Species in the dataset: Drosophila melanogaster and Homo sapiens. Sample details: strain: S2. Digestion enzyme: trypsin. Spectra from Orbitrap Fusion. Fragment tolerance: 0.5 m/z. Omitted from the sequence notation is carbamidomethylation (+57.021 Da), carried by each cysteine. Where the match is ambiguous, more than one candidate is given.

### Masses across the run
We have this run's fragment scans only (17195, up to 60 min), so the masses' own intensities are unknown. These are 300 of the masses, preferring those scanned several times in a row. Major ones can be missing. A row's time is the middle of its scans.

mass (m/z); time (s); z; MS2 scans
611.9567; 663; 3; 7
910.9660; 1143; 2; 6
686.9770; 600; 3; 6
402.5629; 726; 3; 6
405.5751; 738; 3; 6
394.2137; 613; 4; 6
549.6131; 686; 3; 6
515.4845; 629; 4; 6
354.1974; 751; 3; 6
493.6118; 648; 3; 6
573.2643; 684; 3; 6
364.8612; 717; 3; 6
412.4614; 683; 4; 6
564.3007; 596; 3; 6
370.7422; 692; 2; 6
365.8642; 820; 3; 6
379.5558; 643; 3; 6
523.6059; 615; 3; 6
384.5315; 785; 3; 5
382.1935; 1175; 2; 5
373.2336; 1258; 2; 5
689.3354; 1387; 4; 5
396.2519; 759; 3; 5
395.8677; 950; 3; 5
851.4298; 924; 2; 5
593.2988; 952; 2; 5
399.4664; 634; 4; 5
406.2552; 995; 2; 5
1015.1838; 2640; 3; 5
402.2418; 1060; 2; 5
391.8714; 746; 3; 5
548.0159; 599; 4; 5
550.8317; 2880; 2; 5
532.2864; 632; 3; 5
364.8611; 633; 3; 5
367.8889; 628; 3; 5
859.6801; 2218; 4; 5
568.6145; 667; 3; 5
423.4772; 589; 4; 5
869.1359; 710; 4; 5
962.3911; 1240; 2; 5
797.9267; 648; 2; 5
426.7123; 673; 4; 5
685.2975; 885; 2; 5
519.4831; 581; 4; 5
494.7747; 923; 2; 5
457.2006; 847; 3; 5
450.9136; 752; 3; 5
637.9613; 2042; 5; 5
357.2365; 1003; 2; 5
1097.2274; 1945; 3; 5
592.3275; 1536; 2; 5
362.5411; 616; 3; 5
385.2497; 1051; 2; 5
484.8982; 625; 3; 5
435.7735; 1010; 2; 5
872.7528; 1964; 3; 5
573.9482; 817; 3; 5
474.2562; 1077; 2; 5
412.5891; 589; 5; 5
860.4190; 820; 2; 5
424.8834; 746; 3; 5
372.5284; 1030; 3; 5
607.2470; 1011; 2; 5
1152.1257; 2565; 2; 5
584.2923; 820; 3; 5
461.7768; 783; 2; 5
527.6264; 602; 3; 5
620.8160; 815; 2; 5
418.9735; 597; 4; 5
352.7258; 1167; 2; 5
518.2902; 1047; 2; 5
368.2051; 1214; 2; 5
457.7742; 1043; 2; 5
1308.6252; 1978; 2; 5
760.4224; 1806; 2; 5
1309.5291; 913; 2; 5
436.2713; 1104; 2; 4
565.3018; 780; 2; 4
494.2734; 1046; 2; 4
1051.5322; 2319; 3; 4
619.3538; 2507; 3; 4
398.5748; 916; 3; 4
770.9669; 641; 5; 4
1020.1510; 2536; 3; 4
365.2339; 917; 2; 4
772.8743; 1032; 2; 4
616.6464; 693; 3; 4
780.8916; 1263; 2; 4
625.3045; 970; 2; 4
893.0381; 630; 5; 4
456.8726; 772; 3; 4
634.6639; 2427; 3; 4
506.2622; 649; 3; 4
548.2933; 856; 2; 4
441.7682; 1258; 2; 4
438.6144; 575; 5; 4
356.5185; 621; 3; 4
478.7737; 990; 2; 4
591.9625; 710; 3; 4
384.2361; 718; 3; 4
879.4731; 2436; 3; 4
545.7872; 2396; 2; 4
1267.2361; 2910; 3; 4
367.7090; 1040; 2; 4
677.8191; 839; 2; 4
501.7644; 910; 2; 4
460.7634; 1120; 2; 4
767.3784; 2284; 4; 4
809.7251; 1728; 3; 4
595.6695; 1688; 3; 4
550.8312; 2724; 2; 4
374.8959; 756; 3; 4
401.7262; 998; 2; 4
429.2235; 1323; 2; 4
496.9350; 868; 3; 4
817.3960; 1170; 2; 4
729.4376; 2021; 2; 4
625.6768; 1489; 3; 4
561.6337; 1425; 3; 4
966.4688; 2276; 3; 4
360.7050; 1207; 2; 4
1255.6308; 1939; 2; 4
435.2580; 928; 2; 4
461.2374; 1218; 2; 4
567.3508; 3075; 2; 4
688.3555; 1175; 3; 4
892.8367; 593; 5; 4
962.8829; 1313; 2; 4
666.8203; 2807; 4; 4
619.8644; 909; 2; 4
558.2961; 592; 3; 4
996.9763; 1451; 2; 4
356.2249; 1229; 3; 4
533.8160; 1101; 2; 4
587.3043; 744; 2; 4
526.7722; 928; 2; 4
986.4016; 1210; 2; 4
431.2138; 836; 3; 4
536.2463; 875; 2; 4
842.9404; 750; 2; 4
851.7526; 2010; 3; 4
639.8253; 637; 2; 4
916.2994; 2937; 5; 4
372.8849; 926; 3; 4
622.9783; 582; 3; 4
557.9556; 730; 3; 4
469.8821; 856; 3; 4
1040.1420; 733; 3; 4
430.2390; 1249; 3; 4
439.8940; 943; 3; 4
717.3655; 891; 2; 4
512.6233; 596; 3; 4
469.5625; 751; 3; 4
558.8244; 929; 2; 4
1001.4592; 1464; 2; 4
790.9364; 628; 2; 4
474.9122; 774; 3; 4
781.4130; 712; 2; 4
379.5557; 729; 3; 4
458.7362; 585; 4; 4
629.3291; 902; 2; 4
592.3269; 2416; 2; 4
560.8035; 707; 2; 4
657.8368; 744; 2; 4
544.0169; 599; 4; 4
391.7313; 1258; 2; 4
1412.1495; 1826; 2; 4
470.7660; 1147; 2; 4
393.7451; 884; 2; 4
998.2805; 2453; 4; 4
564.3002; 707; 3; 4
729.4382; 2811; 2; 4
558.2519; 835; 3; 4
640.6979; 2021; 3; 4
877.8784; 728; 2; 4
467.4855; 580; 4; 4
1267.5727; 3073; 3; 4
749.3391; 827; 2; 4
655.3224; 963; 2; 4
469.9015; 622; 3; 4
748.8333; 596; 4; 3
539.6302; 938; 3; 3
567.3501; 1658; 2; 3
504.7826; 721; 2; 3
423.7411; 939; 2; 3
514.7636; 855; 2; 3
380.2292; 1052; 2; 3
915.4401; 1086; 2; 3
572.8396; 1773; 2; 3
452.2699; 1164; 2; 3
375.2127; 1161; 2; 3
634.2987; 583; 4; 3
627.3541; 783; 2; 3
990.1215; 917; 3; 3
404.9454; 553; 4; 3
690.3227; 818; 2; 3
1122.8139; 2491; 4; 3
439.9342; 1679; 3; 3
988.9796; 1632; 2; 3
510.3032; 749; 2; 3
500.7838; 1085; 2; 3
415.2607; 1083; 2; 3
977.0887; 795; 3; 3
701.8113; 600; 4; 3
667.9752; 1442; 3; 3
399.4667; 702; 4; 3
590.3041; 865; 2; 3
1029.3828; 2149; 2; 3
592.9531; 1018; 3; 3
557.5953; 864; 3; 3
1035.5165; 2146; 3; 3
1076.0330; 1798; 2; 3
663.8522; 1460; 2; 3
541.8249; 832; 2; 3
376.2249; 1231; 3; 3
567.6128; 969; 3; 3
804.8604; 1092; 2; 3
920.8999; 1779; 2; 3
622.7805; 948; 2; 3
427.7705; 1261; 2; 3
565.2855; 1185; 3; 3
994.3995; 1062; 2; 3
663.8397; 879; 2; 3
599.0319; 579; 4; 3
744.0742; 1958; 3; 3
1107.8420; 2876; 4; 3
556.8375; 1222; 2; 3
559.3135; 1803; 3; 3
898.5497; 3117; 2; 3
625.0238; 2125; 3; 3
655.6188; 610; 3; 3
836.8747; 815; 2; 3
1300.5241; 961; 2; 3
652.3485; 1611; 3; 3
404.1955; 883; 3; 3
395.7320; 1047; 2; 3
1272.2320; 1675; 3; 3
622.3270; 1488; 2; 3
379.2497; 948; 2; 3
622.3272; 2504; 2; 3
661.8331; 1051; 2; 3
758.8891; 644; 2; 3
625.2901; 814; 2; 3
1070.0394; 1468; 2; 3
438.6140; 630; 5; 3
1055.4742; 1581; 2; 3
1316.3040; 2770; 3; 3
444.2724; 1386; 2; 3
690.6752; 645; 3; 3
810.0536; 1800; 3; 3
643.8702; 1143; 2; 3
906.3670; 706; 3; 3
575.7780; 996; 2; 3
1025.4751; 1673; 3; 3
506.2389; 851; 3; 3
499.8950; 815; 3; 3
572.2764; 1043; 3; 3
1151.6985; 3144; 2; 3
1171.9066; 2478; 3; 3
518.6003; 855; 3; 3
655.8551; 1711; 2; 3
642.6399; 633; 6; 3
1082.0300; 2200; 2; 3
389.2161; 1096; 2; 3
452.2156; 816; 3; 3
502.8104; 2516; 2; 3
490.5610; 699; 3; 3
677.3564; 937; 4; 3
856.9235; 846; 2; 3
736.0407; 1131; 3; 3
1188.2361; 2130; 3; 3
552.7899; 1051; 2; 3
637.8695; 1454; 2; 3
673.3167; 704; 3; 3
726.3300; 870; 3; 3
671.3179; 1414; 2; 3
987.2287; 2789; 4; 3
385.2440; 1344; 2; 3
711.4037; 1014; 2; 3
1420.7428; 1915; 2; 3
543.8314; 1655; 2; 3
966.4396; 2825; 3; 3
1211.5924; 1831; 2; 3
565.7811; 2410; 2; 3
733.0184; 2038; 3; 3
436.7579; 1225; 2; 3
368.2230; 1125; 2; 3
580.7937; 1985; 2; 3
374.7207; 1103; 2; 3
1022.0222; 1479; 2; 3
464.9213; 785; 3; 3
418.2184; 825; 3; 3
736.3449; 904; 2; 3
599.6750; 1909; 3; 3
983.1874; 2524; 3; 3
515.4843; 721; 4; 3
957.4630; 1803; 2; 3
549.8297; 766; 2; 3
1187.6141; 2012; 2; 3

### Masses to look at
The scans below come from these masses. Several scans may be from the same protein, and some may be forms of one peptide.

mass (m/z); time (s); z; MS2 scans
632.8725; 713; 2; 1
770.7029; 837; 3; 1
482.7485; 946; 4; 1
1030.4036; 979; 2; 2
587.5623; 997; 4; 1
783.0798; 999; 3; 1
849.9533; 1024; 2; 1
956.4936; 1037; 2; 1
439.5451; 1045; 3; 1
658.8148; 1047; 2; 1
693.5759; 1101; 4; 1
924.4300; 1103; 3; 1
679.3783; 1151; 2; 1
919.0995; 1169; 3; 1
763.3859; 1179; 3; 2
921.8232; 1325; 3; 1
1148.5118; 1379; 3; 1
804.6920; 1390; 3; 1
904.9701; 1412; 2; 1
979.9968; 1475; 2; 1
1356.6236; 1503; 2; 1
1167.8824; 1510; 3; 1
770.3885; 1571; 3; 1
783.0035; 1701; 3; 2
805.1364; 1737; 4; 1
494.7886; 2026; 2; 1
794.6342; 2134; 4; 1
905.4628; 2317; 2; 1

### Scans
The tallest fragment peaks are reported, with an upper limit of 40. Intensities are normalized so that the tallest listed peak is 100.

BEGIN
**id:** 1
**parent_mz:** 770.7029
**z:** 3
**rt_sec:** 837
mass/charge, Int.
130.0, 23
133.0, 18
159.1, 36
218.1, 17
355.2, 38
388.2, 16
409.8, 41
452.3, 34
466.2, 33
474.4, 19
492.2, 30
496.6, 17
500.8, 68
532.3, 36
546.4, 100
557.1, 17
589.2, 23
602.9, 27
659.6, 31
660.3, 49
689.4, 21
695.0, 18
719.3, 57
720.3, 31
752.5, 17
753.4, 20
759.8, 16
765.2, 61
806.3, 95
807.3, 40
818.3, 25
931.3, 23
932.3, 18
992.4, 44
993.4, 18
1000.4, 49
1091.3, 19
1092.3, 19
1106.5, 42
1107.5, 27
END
Possible sequences:
* LNHNHSDICINWSGGLHHAK	0.99
Peaks accounted for: 130.0 y1-17, 159.1 W immonium, 218.1 y2, 355.2 y3, 409.8 b7^2+, 466.2 b8^2+, 492.2 y4, 546.4 b9^2+, 602.9 b10^2+, 660.3 b11^2+, 695.0 y18^3+, 719.3 y7, 720.3 y7 iso1, 806.3 y8, 807.3 y8 iso1, 818.3 b7, 931.3 b8, 992.4 y9, 993.4 y9 iso1, 1091.3 b9, 1106.5 y10, 1107.5 y10 iso1

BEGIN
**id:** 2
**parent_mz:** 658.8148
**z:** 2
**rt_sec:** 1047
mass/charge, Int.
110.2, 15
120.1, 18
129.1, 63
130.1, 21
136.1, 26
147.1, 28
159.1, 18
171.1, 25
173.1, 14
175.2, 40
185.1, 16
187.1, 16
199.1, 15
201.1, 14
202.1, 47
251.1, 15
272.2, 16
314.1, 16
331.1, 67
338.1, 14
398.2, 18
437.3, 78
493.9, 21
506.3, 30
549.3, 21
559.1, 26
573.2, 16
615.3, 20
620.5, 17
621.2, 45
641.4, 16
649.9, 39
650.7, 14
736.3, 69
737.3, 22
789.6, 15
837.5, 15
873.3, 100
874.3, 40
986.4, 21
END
Possible sequences:
* SNELHDDFLAR	0.99
Peaks accounted for: 120.1 F immonium, 175.2 y1, 185.1 b2-17, 202.1 b2, 314.1 b3-17, 331.1 b3, 437.3 y7^2+, 493.9 y8^2+, 506.3 y4, 549.3 y9-18^2+, 615.3 y10^2+, 621.2 y5, 649.9 prec-18^2+, 736.3 y6, 737.3 y6 iso1, 873.3 y7, 874.3 y7 iso1, 986.4 y8

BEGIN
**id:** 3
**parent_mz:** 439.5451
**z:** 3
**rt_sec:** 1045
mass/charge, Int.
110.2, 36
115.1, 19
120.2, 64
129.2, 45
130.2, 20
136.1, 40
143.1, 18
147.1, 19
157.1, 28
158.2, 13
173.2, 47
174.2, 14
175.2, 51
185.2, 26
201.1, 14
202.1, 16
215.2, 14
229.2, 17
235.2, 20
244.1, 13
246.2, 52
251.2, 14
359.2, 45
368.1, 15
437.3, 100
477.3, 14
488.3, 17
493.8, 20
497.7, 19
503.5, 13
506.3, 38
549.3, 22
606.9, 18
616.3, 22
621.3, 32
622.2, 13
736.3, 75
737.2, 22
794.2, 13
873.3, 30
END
Same neutral mass as scan 2, in a different charge state and at about the same time. The peaks in common include scan 2's b2, y1, y4, y5, y6, y7, y7^2+ and y8^2+.
Possible sequences:
* SNELHDDFLAR	0.99
Peaks accounted for: 110.2 H immonium, 120.2 F immonium, 157.1 y1-18, 175.2 y1, 202.1 b2, 229.2 y2-17, 246.2 y2, 359.2 y3, 437.3 y7^2+, 488.3 y4-18, 493.8 y8^2+, 506.3 y4, 549.3 y9-18^2+, 621.3 y5, 622.2 y5 iso1, 736.3 y6, 737.2 y6 iso1, 873.3 y7

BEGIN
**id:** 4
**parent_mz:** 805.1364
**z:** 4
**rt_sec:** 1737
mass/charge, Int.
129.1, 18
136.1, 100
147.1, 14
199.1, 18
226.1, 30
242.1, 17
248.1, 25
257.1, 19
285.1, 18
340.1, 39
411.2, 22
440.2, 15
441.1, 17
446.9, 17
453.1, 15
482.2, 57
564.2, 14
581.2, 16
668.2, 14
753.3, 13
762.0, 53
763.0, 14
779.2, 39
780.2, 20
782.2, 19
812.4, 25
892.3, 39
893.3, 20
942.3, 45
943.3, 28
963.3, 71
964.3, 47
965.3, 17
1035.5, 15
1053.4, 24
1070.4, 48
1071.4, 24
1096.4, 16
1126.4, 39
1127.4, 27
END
Possible sequences:
* FHSDEYIAYLQQVTPQNIQCNSVAYTK	0.99
Peaks accounted for: 129.1 y1-18, 136.1 Y immonium, 147.1 y1, 248.1 y2, 257.1 a2, 285.1 b2, 411.2 y3, 446.9 b7^2+, 482.2 y4, 564.2 y5-17, 581.2 y5, 668.2 y6, 753.3 y13-17^2+ or y13-18^2+, 762.0 y13^2+, 779.2 b6, 780.2 b6 iso1, 782.2 y7, 812.4 y14^2+, 892.3 b7, 893.3 b7 iso1, 942.3 y8, 943.3 y8 iso1, 963.3 b8, 964.3 b8 iso1, 1053.4 y9-17, 1070.4 y9, 1071.4 y9 iso1, 1126.4 b9, 1127.4 b9 iso1

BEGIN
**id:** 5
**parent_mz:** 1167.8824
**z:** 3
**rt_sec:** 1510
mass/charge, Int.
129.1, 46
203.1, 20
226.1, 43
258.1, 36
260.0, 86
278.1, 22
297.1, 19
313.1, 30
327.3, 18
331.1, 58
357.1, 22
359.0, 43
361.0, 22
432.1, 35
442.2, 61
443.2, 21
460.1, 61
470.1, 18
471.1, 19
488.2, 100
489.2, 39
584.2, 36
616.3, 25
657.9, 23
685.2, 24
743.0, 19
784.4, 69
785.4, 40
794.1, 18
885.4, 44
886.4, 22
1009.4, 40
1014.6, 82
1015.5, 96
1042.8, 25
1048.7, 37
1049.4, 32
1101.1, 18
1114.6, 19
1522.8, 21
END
Possible sequences:
* SDGVTPQMNIQEDENEETGLNSVETPAKPLMK	0.90
Peaks accounted for: 129.1 y1-18, 203.1 b2, 260.0 b3, 278.1 y2, 331.1 a4, 359.0 b4, 432.1 a5, 442.2 b5-18, 443.2 b5-18 iso1, 460.1 b5, 471.1 y4-17, 488.2 y4, 489.2 y4 iso1, 616.3 y5, 657.9 y12^2+, 685.2 b7, 743.0 y14^2+, 784.4 y7, 785.4 y7 iso1, 885.4 y8, 886.4 y8 iso1, 1009.4 b18^2+, 1042.8 y28-18^3+ or y28-17^3+, 1048.7 y28^3+

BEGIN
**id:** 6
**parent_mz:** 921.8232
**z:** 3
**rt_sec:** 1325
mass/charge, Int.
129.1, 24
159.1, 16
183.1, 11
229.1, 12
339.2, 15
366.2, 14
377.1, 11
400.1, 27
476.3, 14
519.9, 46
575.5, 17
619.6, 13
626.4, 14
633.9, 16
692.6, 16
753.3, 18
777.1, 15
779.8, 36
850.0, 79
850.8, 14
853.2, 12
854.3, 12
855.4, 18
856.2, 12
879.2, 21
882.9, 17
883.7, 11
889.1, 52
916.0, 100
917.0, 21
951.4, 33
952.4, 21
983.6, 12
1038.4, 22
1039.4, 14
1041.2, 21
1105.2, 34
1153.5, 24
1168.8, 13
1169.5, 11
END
Possible sequences:
* ESPIKQDGTLSVEILDSPTPQKPQR	0.99
Peaks accounted for: 377.1 y6^2+, 400.1 y3, 476.3 y8^2+, 519.9 y9^2+, 633.9 y11^2+, 692.6 b13^2+, 753.3 y6, 779.8 y21^3+, 850.0 y23^3+, 854.3 y7 or b16-18^2+, 855.4 b8, 856.2 b8 iso1, 916.0 prec-18^3+, 951.4 y8, 952.4 y8 iso1, 983.6 y18^2+, 1038.4 y9, 1039.4 y9 iso1, 1041.2 y19^2+, 1105.2 y20^2+, 1153.5 y10, 1169.5 y21^2+

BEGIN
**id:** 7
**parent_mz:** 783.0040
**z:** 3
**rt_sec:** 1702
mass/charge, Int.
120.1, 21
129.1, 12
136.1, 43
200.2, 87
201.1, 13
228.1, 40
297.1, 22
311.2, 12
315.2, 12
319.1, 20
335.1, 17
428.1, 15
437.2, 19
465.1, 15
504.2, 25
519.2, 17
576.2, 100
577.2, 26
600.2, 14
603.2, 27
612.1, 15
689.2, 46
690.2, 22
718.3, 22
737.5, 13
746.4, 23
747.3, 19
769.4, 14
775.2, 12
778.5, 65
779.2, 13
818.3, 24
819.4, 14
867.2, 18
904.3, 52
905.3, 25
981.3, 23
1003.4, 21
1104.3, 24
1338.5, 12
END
Possible sequences:
* YGNYFFPGTGDM(+15.99)YEIGAESGR	0.90
Peaks accounted for: 120.1 F immonium, 136.1 Y immonium, 319.1 y3, 335.1 b3, 519.2 y5, 576.2 y6, 577.2 y6 iso1, 689.2 y7, 690.2 y7 iso1, 769.4 y15-18^2+, 775.2 b6-17, 778.5 y15^2+, 818.3 y8, 819.4 y8 iso1, 981.3 y9, 1104.3 b10

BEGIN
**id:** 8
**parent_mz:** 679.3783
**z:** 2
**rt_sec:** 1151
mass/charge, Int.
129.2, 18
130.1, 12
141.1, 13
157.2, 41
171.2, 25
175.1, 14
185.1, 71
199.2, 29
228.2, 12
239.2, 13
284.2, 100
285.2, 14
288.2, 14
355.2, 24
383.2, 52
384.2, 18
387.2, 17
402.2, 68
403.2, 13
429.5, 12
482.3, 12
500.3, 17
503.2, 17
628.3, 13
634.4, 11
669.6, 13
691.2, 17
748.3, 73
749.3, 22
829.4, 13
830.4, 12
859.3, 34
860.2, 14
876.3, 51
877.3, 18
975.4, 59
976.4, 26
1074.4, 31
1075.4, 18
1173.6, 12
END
Possible sequences:
* AIVVVQGGMTPSAK	0.99
Peaks accounted for: 157.2 a2, 185.1 b2, 284.2 b3, 355.2 a4, 383.2 b4, 402.2 y4, 403.2 y4 iso1, 482.3 b5, 503.2 y5, 634.4 y6, 691.2 y7, 748.3 y8, 749.3 y8 iso1, 876.3 y9, 877.3 y9 iso1, 975.4 y10, 976.4 y10 iso1, 1074.4 y11, 1075.4 y11 iso1, 1173.6 y12

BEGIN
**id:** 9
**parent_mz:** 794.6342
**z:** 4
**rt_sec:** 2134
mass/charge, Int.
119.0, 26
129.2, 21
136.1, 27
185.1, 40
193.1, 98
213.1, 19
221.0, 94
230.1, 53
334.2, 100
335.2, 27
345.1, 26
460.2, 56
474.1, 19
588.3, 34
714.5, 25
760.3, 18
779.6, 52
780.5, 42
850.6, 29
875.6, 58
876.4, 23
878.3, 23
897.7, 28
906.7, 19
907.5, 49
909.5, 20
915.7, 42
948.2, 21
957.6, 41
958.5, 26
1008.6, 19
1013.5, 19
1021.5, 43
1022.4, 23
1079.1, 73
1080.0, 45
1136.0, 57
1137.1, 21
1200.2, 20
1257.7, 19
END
Possible sequences:
* GYLVTQDELDQTLEQFKEMFGDKPSEK	0.99
Peaks accounted for: 129.2 y1-18, 136.1 Y immonium, 193.1 a2, 221.0 b2, 334.2 b3, 345.1 y3-18, 460.2 y4, 588.3 y5, 760.3 y7, 850.6 y14^2+, 878.3 a8, 907.5 y8, 957.6 y16^2+, 1021.5 y17^2+, 1079.1 y18^2+, 1136.0 y19^2+, 1200.2 y20^2+, 1257.7 y21^2+

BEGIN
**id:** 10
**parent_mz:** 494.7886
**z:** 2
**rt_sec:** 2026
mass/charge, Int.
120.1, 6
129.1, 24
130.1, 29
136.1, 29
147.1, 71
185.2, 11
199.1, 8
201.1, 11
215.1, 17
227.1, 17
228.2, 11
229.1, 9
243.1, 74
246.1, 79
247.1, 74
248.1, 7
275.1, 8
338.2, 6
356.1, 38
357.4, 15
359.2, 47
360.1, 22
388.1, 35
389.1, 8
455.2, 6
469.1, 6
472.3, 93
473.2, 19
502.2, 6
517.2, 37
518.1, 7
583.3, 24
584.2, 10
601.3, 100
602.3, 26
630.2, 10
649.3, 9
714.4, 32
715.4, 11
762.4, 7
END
Possible sequences:
* (-17.03)-QYLELIVK	0.99
Peaks accounted for: 129.1 y1-18, 130.1 y1-17, 136.1 Y immonium, 147.1 y1, 246.1 y2, 275.1 b2, 359.2 y3, 388.1 b3, 389.1 b3 iso1, 455.2 y4-17, 472.3 y4, 473.2 y4 iso1, 517.2 b4, 518.1 b4 iso1, 583.3 y5-18, 584.2 y5-18 iso1, 601.3 y5, 602.3 y5 iso1, 630.2 b5, 714.4 y6, 715.4 y6 iso1

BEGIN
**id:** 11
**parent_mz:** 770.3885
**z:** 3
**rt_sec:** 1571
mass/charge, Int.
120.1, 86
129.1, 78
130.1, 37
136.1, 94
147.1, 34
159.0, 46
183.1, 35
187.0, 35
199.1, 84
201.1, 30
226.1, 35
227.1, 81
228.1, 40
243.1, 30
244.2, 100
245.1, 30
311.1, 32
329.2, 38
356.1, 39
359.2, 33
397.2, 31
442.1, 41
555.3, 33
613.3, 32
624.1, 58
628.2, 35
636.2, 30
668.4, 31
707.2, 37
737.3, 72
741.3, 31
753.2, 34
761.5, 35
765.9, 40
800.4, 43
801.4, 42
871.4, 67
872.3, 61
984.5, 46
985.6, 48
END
Possible sequences: no peptide assigned

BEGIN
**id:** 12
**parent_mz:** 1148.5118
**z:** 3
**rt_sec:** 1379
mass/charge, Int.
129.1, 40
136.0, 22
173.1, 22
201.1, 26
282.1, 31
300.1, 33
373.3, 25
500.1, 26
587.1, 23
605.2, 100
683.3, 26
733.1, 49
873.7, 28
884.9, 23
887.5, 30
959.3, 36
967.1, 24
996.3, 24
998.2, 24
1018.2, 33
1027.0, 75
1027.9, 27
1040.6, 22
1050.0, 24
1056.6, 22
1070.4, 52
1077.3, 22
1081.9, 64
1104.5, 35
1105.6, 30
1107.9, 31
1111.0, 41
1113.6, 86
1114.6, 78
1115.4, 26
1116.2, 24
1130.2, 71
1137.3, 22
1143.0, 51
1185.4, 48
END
Possible sequences:
* ISVADEDKLVDAKNEFYDGDQDQDKPDSAES	0.90
Peaks accounted for: 136.0 Y immonium, 173.1 a2, 201.1 b2, 282.1 b3-18, 300.1 b3, 587.1 y6-18 or a6, 605.2 y6, 733.1 y7, 1027.0 b18^2+, 1070.4 b10, 1081.9 y29^3+, 1111.0 y30^3+, 1130.2 y20^2+, 1185.4 b11

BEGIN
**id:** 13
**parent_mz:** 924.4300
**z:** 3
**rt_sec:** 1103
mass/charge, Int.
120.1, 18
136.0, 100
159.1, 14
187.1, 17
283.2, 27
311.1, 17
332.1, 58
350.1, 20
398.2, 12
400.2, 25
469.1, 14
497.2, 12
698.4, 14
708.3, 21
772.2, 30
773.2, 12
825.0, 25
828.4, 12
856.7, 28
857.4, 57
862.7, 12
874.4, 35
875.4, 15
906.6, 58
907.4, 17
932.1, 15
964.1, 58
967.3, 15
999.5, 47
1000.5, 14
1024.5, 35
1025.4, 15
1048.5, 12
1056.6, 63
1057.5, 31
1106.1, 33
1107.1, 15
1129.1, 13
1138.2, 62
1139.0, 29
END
Possible sequences:
* VSYFYNADVGNFHYGAGHPM(+15.99)KPQR	0.99
Peaks accounted for: 120.1 F immonium, 136.0 Y immonium, 159.1 a2, 187.1 b2, 332.1 b3-18, 350.1 b3, 400.2 y3, 469.1 a4, 497.2 b4, 772.2 y6, 773.2 y6 iso1, 828.4 y14^2+, 857.4 y15^2+, 862.7 y22^3+, 906.6 y16^2+, 932.1 b17^2+, 964.1 y17^2+, 999.5 y18^2+, 1056.6 y19^2+, 1129.1 y20-18^2+, 1138.2 y20^2+

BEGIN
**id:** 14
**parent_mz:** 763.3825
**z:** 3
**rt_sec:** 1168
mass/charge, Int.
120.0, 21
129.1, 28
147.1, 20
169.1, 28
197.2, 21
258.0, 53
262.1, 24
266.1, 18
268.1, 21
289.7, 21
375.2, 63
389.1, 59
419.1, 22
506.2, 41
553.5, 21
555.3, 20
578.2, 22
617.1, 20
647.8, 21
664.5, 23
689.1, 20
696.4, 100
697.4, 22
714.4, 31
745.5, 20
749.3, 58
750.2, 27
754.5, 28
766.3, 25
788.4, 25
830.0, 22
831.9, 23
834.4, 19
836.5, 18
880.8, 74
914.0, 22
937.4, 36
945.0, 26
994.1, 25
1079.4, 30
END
Possible sequences: none found

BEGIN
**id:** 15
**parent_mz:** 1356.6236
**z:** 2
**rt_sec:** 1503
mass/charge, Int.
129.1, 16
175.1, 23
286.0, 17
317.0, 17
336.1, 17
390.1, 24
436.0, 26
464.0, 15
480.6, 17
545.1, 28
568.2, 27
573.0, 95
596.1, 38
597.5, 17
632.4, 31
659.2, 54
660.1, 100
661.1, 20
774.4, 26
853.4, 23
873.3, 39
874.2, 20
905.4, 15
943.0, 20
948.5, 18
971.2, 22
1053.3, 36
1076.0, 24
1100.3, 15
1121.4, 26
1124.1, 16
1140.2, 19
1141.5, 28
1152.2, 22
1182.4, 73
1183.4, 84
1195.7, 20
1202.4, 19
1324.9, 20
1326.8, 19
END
Possible sequences:
* M(+15.99)CQHSPSVQMVQTPPDVDLEELR	0.90
Peaks accounted for: 175.1 y1, 436.0 b3, 545.1 a4, 573.0 b4, 659.2 y5, 660.1 b5, 661.1 b5 iso1, 774.4 y6, 873.3 y7, 874.2 y7 iso1, 1053.3 b9-18, 1182.4 y10, 1202.4 b10

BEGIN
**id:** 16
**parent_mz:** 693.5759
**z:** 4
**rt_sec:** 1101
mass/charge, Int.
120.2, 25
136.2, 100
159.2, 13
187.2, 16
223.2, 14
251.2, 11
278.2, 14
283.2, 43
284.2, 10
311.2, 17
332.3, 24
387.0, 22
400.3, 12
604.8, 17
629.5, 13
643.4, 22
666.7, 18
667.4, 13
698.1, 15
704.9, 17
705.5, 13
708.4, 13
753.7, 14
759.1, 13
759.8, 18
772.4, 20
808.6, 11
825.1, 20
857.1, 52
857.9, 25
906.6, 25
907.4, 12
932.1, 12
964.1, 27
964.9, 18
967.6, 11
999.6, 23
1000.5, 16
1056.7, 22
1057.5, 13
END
The same neutral mass as scan 13, at another charge and at about the same time. The peaks in common include scan 13's b17^2+, y3, y6, y15^2+, y16^2+, y17^2+, y18^2+ and y19^2+.
Possible sequences:
* VSYFYNADVGNFHYGAGHPM(+15.99)KPQR	0.99
Peaks accounted for: 120.2 F immonium, 136.2 Y immonium, 159.2 a2, 187.2 b2, 332.3 b3-18, 387.0 y6^2+, 400.3 y3, 604.8 y16^3+, 629.5 y11^2+, 698.1 y12^2+, 704.9 y19^3+, 759.1 y20^3+, 772.4 y6, 857.1 y15^2+, 906.6 y16^2+, 932.1 b17^2+, 964.1 y17^2+, 999.6 y18^2+, 1056.7 y19^2+

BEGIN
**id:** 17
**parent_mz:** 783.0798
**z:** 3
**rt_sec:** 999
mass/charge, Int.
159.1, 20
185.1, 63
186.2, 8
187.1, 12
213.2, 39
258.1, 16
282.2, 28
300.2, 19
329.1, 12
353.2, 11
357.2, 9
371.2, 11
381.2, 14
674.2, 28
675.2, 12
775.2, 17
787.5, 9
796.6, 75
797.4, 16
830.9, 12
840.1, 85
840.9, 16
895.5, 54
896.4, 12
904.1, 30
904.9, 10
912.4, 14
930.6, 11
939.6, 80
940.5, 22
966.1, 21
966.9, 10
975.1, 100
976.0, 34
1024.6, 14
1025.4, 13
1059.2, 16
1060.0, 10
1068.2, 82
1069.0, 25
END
Possible sequences:
* IVSVAAQSPSSSAHLHTPETSLK	0.99
Peaks accounted for: 185.1 a2, 213.2 b2, 282.2 b3-18, 300.2 b3, 329.1 y3-18, 371.2 a4, 381.2 b4-18, 674.2 y6, 675.2 y6 iso1, 775.2 y7, 796.6 y15^2+, 830.9 y16-18^2+, 840.1 y16^2+, 904.1 y17^2+, 912.4 y8, 930.6 y18-18^2+, 939.6 y18^2+, 966.1 y19-18^2+, 975.1 y19^2+, 1024.6 y20^2+, 1059.2 y21-18^2+, 1068.2 y21^2+

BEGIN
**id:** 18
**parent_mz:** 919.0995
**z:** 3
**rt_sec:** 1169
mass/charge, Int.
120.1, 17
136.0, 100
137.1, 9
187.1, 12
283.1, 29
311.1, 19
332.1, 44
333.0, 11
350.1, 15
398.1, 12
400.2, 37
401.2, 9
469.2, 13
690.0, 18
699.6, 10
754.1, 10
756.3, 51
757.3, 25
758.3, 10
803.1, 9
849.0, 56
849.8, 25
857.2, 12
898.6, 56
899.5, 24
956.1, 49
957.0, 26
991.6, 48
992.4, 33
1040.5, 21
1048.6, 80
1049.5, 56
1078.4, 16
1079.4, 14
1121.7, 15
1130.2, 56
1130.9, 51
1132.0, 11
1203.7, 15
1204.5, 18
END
Compared with scan 13, the neutral mass is about 15.99 Da lighter. Shared peaks include scan 13's b2, b3 and y3. Shifted by that mass, divided by the ion's charge: that scan's y6 to 756.3, y15^2+ to 849.0, y16^2+ to 898.6, y17^2+ to 956.1, y18^2+ to 991.6.
Possible sequences:
* VSYFYNADVGNFHYGAGHPMKPQR	0.99
Peaks accounted for: 120.1 F immonium, 136.0 Y immonium, 187.1 b2, 332.1 b3-18, 350.1 b3, 400.2 y3, 401.2 y3 iso1, 469.2 a4, 690.0 y12^2+, 699.6 y19^3+ or b19^3+, 756.3 y6, 803.1 y21^3+, 849.0 y15^2+, 857.2 y22^3+, 898.6 y16^2+, 956.1 y17^2+, 991.6 y18^2+, 1048.6 y19^2+, 1078.4 y10, 1079.4 y10 iso1, 1130.2 y20^2+, 1203.7 y21^2+

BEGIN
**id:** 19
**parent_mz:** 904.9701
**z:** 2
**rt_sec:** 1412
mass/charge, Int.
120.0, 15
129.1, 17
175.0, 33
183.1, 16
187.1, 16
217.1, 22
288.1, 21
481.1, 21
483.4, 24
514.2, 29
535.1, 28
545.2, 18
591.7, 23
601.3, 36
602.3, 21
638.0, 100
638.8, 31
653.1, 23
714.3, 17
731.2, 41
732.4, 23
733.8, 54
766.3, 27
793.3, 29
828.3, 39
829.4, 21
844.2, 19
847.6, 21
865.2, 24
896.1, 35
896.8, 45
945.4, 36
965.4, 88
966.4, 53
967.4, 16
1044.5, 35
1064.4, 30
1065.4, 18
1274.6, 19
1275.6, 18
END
Possible sequences:
* FSANDPIVHNLSPLER	0.99
Peaks accounted for: 175.0 y1, 217.1 b2-18, 288.1 b3-18, 483.4 y8^2+, 514.2 y4, 535.1 b5, 601.3 y5, 638.0 y11^2+, 714.3 y6, 828.3 y7, 829.4 y7 iso1, 896.1 prec-18^2+, 896.8 prec-17^2+, 965.4 y8, 966.4 y8 iso1, 1064.4 y9, 1065.4 y9 iso1, 1274.6 y11, 1275.6 y11 iso1

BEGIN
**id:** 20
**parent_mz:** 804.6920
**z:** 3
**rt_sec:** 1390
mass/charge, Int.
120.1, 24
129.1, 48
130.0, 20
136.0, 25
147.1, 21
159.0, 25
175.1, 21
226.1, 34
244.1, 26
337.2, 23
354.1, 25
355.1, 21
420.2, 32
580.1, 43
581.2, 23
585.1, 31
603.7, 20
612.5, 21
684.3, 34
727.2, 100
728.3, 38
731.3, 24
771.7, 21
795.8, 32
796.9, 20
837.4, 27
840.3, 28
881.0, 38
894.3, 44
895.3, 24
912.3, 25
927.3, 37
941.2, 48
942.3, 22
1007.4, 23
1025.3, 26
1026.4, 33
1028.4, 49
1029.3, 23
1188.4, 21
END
Possible sequences:
* ENVAMHTELQACSTIFCSADK	0.99
Peaks accounted for: 120.1 F immonium, 147.1 y1, 244.1 b2, 420.2 y4, 580.1 y5, 603.7 b11-18^2+, 612.5 b11^2+, 727.2 y6, 728.3 y6 iso1, 840.3 y7, 894.3 b8-18, 912.3 b8, 941.2 y8, 942.3 y8 iso1, 1007.4 b9-18, 1025.3 b9, 1026.4 y18-18^2+, 1028.4 y9, 1029.3 y9 iso1, 1188.4 y10

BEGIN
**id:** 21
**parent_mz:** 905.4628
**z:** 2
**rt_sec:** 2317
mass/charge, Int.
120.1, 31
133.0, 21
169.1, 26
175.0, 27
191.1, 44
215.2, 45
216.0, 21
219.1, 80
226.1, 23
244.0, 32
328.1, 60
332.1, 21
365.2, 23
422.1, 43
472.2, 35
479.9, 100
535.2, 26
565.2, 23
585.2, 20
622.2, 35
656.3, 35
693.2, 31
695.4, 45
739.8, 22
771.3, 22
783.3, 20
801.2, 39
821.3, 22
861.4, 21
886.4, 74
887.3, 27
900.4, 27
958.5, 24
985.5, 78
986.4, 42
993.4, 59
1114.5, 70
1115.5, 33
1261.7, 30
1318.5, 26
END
Possible sequences:
* AFLCGFEVDDALALLR	0.99
Peaks accounted for: 120.1 F immonium, 175.0 y1, 191.1 a2, 219.1 b2, 332.1 b3, 472.2 y4, 585.2 y5, 656.3 y6, 739.8 y13^2+, 771.3 y7, 886.4 y8, 887.3 y8 iso1, 985.5 y9, 986.4 y9 iso1, 1114.5 y10, 1115.5 y10 iso1, 1261.7 y11, 1318.5 y12

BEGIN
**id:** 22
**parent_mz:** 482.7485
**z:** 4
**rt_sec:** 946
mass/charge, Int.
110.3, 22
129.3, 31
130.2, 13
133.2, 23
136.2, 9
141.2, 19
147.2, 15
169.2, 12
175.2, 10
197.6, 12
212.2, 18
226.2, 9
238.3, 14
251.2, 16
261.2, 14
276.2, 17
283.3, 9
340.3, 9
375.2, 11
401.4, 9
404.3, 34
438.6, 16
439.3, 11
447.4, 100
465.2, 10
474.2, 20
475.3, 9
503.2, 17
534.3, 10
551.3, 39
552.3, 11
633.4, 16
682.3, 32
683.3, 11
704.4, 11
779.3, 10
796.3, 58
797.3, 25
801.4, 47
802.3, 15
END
Possible sequences:
* KQM(+15.99)VCDVLHPGLSSVNK	0.99
Peaks accounted for: 110.3 H immonium, 129.3 b2^2+ or y1-18, 147.2 y1, 261.2 y2, 401.4 y8^2+, 404.3 b3, 439.3 b7^2+, 447.4 y4, 503.2 b4, 534.3 y5, 633.4 y12^2+, 704.4 y7, 801.4 y8, 802.3 y8 iso1

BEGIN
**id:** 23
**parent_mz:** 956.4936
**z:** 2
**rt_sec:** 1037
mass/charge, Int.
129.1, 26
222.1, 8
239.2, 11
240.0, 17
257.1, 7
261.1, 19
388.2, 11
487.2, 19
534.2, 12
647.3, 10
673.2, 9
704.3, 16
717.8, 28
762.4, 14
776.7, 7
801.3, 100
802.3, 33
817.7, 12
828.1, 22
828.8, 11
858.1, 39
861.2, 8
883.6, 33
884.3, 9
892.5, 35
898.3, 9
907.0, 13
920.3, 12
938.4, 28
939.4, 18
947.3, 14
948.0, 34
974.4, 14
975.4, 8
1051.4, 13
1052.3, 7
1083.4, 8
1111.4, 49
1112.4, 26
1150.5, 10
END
Relative to scan 22, this peptide measures about 15.99 Da lighter. Recurring here: scan 22's y2, y5, y7 and y8. Shifted by that mass: that scan's b3 to 388.2, b4 to 487.2.
Possible sequences:
* KQMVCDVLHPGLSSVNK	0.99
Peaks accounted for: 129.1 y1-18, 239.2 b2-18, 240.0 b2-17, 257.1 b2, 261.1 y2, 388.2 b3, 487.2 b4, 534.2 y5, 647.3 y6 or b5, 704.3 y7, 762.4 b6, 776.7 b14^2+, 801.3 y8, 802.3 y8 iso1, 828.8 y15^2+, 861.2 b7, 883.6 b16^2+ or y16-18^2+, 892.5 y16^2+, 920.3 y9-18, 938.4 y9, 939.4 y9 iso1, 947.3 prec-18^2+, 974.4 b8, 975.4 b8 iso1, 1051.4 y10, 1052.3 y10 iso1, 1083.4 a9, 1111.4 b9, 1112.4 b9 iso1, 1150.5 y11

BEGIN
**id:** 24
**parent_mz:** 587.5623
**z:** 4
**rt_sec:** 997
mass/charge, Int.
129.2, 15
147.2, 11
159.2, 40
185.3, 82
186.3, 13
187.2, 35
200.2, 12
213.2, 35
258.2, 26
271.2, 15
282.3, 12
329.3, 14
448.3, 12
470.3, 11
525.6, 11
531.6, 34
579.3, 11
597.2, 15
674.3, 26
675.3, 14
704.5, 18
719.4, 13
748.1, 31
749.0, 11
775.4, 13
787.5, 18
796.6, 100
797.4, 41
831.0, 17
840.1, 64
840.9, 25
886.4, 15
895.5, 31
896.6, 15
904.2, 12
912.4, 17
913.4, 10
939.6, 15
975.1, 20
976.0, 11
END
Same neutral mass as scan 17, at another charge and at about the same time. Shared peaks include that scan's y6, y7, y8, y15^2+, y16^2+, y17^2+, y18^2+ and y19^2+.
Possible sequences:
* IVSVAAQSPSSSAHLHTPETSLK	0.99
Peaks accounted for: 147.2 y1, 185.3 a2, 200.2 b4^2+, 213.2 b2, 282.3 b3-18, 329.3 y3-18, 448.3 y4, 470.3 b5, 531.6 y15^3+, 674.3 y6, 675.3 y6 iso1, 704.5 y13^2+, 748.1 y14^2+, 775.4 y7, 796.6 y15^2+, 831.0 y16-18^2+, 840.1 y16^2+, 886.4 b18^2+, 904.2 y17^2+, 912.4 y8, 913.4 y8 iso1, 939.6 y18^2+, 975.1 y19^2+

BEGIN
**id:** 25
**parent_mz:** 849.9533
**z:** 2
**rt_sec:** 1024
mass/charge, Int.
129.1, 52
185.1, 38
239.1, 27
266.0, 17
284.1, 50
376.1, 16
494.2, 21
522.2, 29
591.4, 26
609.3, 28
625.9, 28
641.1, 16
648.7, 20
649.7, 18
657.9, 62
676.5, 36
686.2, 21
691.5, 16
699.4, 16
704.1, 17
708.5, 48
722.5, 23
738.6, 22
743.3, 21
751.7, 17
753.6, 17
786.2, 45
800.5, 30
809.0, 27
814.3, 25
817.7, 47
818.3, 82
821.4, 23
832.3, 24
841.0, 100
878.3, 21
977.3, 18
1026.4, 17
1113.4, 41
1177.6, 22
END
Possible sequences:
* LAVTHSLVM(+15.99)NYGLHK	0.99
Peaks accounted for: 129.1 y1-18, 185.1 b2, 266.0 b3-18 or y2-18, 284.1 y2 or b3, 494.2 a5, 522.2 b5, 591.4 b6-18, 609.3 b6, 657.9 y11^2+, 699.4 y12-18^2+ or b13-18^2+, 708.5 y12^2+ or b13^2+, 722.5 b7, 821.4 b8, 841.0 prec-18^2+, 878.3 y7, 977.3 y8, 1177.6 y10

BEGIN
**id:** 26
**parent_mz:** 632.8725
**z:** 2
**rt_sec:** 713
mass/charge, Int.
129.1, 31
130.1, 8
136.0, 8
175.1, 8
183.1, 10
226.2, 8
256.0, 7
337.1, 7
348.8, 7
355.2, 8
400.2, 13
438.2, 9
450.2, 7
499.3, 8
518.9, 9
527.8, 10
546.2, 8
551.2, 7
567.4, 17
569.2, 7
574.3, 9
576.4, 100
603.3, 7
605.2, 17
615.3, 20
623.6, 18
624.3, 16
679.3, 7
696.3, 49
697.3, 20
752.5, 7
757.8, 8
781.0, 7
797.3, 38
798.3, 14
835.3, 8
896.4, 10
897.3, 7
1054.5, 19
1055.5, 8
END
Possible sequences:
* LPGTVTPAKPQR	0.99
Peaks accounted for: 175.1 y1, 183.1 a2, 348.8 y6^2+, 400.2 y3, 450.2 b5-18, 499.3 y9^2+, 518.9 y10-18^2+, 527.8 y10^2+, 551.2 b6-18, 567.4 y11-18^2+, 569.2 b6, 576.4 y11^2+, 623.6 prec-18^2+, 679.3 y6-17, 696.3 y6, 697.3 y6 iso1, 797.3 y7, 798.3 y7 iso1, 896.4 y8, 897.3 y8 iso1, 1054.5 y10, 1055.5 y10 iso1

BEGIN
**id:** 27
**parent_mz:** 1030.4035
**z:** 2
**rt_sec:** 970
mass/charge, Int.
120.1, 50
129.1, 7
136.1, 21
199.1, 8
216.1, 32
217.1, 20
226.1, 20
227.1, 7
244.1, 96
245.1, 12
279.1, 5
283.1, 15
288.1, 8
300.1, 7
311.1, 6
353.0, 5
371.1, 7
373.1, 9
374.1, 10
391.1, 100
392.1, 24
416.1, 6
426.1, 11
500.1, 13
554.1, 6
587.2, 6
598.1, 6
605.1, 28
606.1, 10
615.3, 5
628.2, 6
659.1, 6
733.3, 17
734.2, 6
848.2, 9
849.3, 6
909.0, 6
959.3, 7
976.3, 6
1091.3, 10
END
Possible sequences:
* NEFYDGDQDQDKPDSAES	0.90
Peaks accounted for: 120.1 F immonium, 136.1 Y immonium, 216.1 a2, 226.1 b2-18, 244.1 b2, 288.1 y3-18, 373.1 b3-18, 374.1 b3-17, 391.1 b3, 392.1 b3 iso1, 554.1 b4, 587.2 y6-18, 605.1 y6, 606.1 y6 iso1, 733.3 y7, 734.2 y7 iso1, 848.2 y8, 849.3 y8 iso1, 909.0 y16^2+, 959.3 y9-17, 976.3 y9, 1091.3 y10

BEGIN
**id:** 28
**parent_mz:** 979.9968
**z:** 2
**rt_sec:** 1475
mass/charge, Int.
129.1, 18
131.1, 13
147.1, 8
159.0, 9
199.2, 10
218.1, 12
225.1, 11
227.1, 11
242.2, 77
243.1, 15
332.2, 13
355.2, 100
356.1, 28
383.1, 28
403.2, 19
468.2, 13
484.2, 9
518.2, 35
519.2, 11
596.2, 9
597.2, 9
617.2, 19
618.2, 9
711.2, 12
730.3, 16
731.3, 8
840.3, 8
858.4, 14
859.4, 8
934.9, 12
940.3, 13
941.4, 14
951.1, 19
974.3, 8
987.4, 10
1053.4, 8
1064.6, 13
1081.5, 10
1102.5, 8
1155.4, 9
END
Possible sequences:
* LQLLESCQEQLVDANAK	0.99
Peaks accounted for: 129.1 y1-18, 147.1 y1, 218.1 y2, 225.1 b2-17, 242.2 b2, 332.2 y3, 355.2 b3, 356.1 b3 iso1, 403.2 y4, 468.2 b4, 518.2 y5, 519.2 y5 iso1, 597.2 b5, 617.2 y6, 618.2 y6 iso1, 730.3 y7, 731.3 y7 iso1, 858.4 y8, 987.4 y9

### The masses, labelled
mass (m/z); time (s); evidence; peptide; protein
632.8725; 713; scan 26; LPGTVTPAKPQR; IP13307p (Q4V527)
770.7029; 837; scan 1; LNHNHSDICINWSGGLHHAK; HDAC3
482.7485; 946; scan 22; KQM(+15.99)VCDVLHPGLSSVNK; RpS24
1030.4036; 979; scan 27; NEFYDGDQDQDKPDSAES; HDAC3
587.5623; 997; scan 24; IVSVAAQSPSSSAHLHTPETSLK; IP13307p (Q4V527)
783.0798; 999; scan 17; IVSVAAQSPSSSAHLHTPETSLK; IP13307p (Q4V527)
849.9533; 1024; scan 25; LAVTHSLVM(+15.99)NYGLHK; HDAC3
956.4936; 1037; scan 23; KQMVCDVLHPGLSSVNK; RpS24
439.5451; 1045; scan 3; SNELHDDFLAR; IP13307p (Q4V527)
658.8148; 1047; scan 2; SNELHDDFLAR; IP13307p (Q4V527)
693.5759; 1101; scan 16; VSYFYNADVGNFHYGAGHPM(+15.99)KPQR; HDAC3
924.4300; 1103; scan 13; VSYFYNADVGNFHYGAGHPM(+15.99)KPQR; HDAC3
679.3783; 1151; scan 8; AIVVVQGGMTPSAK; Polr2E
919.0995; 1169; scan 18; VSYFYNADVGNFHYGAGHPMKPQR; HDAC3
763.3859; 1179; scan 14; no label; -
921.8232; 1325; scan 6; ESPIKQDGTLSVEILDSPTPQKPQR; IP13307p (Q4V527)
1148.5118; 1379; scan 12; ISVADEDKLVDAKNEFYDGDQDQDKPDSAES; HDAC3
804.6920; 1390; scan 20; ENVAMHTELQACSTIFCSADK; IP13307p (Q4V527)
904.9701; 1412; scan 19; FSANDPIVHNLSPLER; IP13307p (Q4V527)
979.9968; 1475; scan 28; LQLLESCQEQLVDANAK; IP13307p (Q4V527)
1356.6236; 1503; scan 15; M(+15.99)CQHSPSVQMVQTPPDVDLEELR; HDAC3
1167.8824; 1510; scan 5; SDGVTPQMNIQEDENEETGLNSVETPAKPLMK; IP13307p (Q4V527)
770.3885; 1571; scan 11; no label; -
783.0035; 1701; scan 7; YGNYFFPGTGDM(+15.99)YEIGAESGR; HDAC3
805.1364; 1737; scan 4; FHSDEYIAYLQQVTPQNIQCNSVAYTK; HDAC3
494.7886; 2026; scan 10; (-17.03)-QYLELIVK; HDAC3
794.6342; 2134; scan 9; GYLVTQDELDQTLEQFKEMFGDKPSEK; Polr2E
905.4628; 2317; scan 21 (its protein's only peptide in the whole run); AFLCGFEVDDALALLR; l(1)G0004 (rests on one peptide)

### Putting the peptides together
- Scans 1, 4, 7, 10, 12, 13, 15, 16, 18, 25 and 27: 9 peptides of Histone deacetylase (HDAC3, Q9VNC2). These scans cover residues 6-44, 62-88, 123-142, 200-220, 358-365, 373-395 and 408-438 of its 438 residues.
- Scans 2, 3, 5, 6, 17, 19, 20, 24, 26 and 28: 8 peptides of IP13307p (CG15415, Q4V527). These scans cover residues 140-150, 211-227, 287-307, 439-461, 577-608, 632-643, 667-691 and 730-745 of its 790 residues.
- Scans 8 and 9: 2 peptides of DNA-directed RNA polymerases I, II, and III subunit RPABC1 (Polr2E, Q7JZF5). These scans cover residues 25-51 and 102-115 of its 210 residues.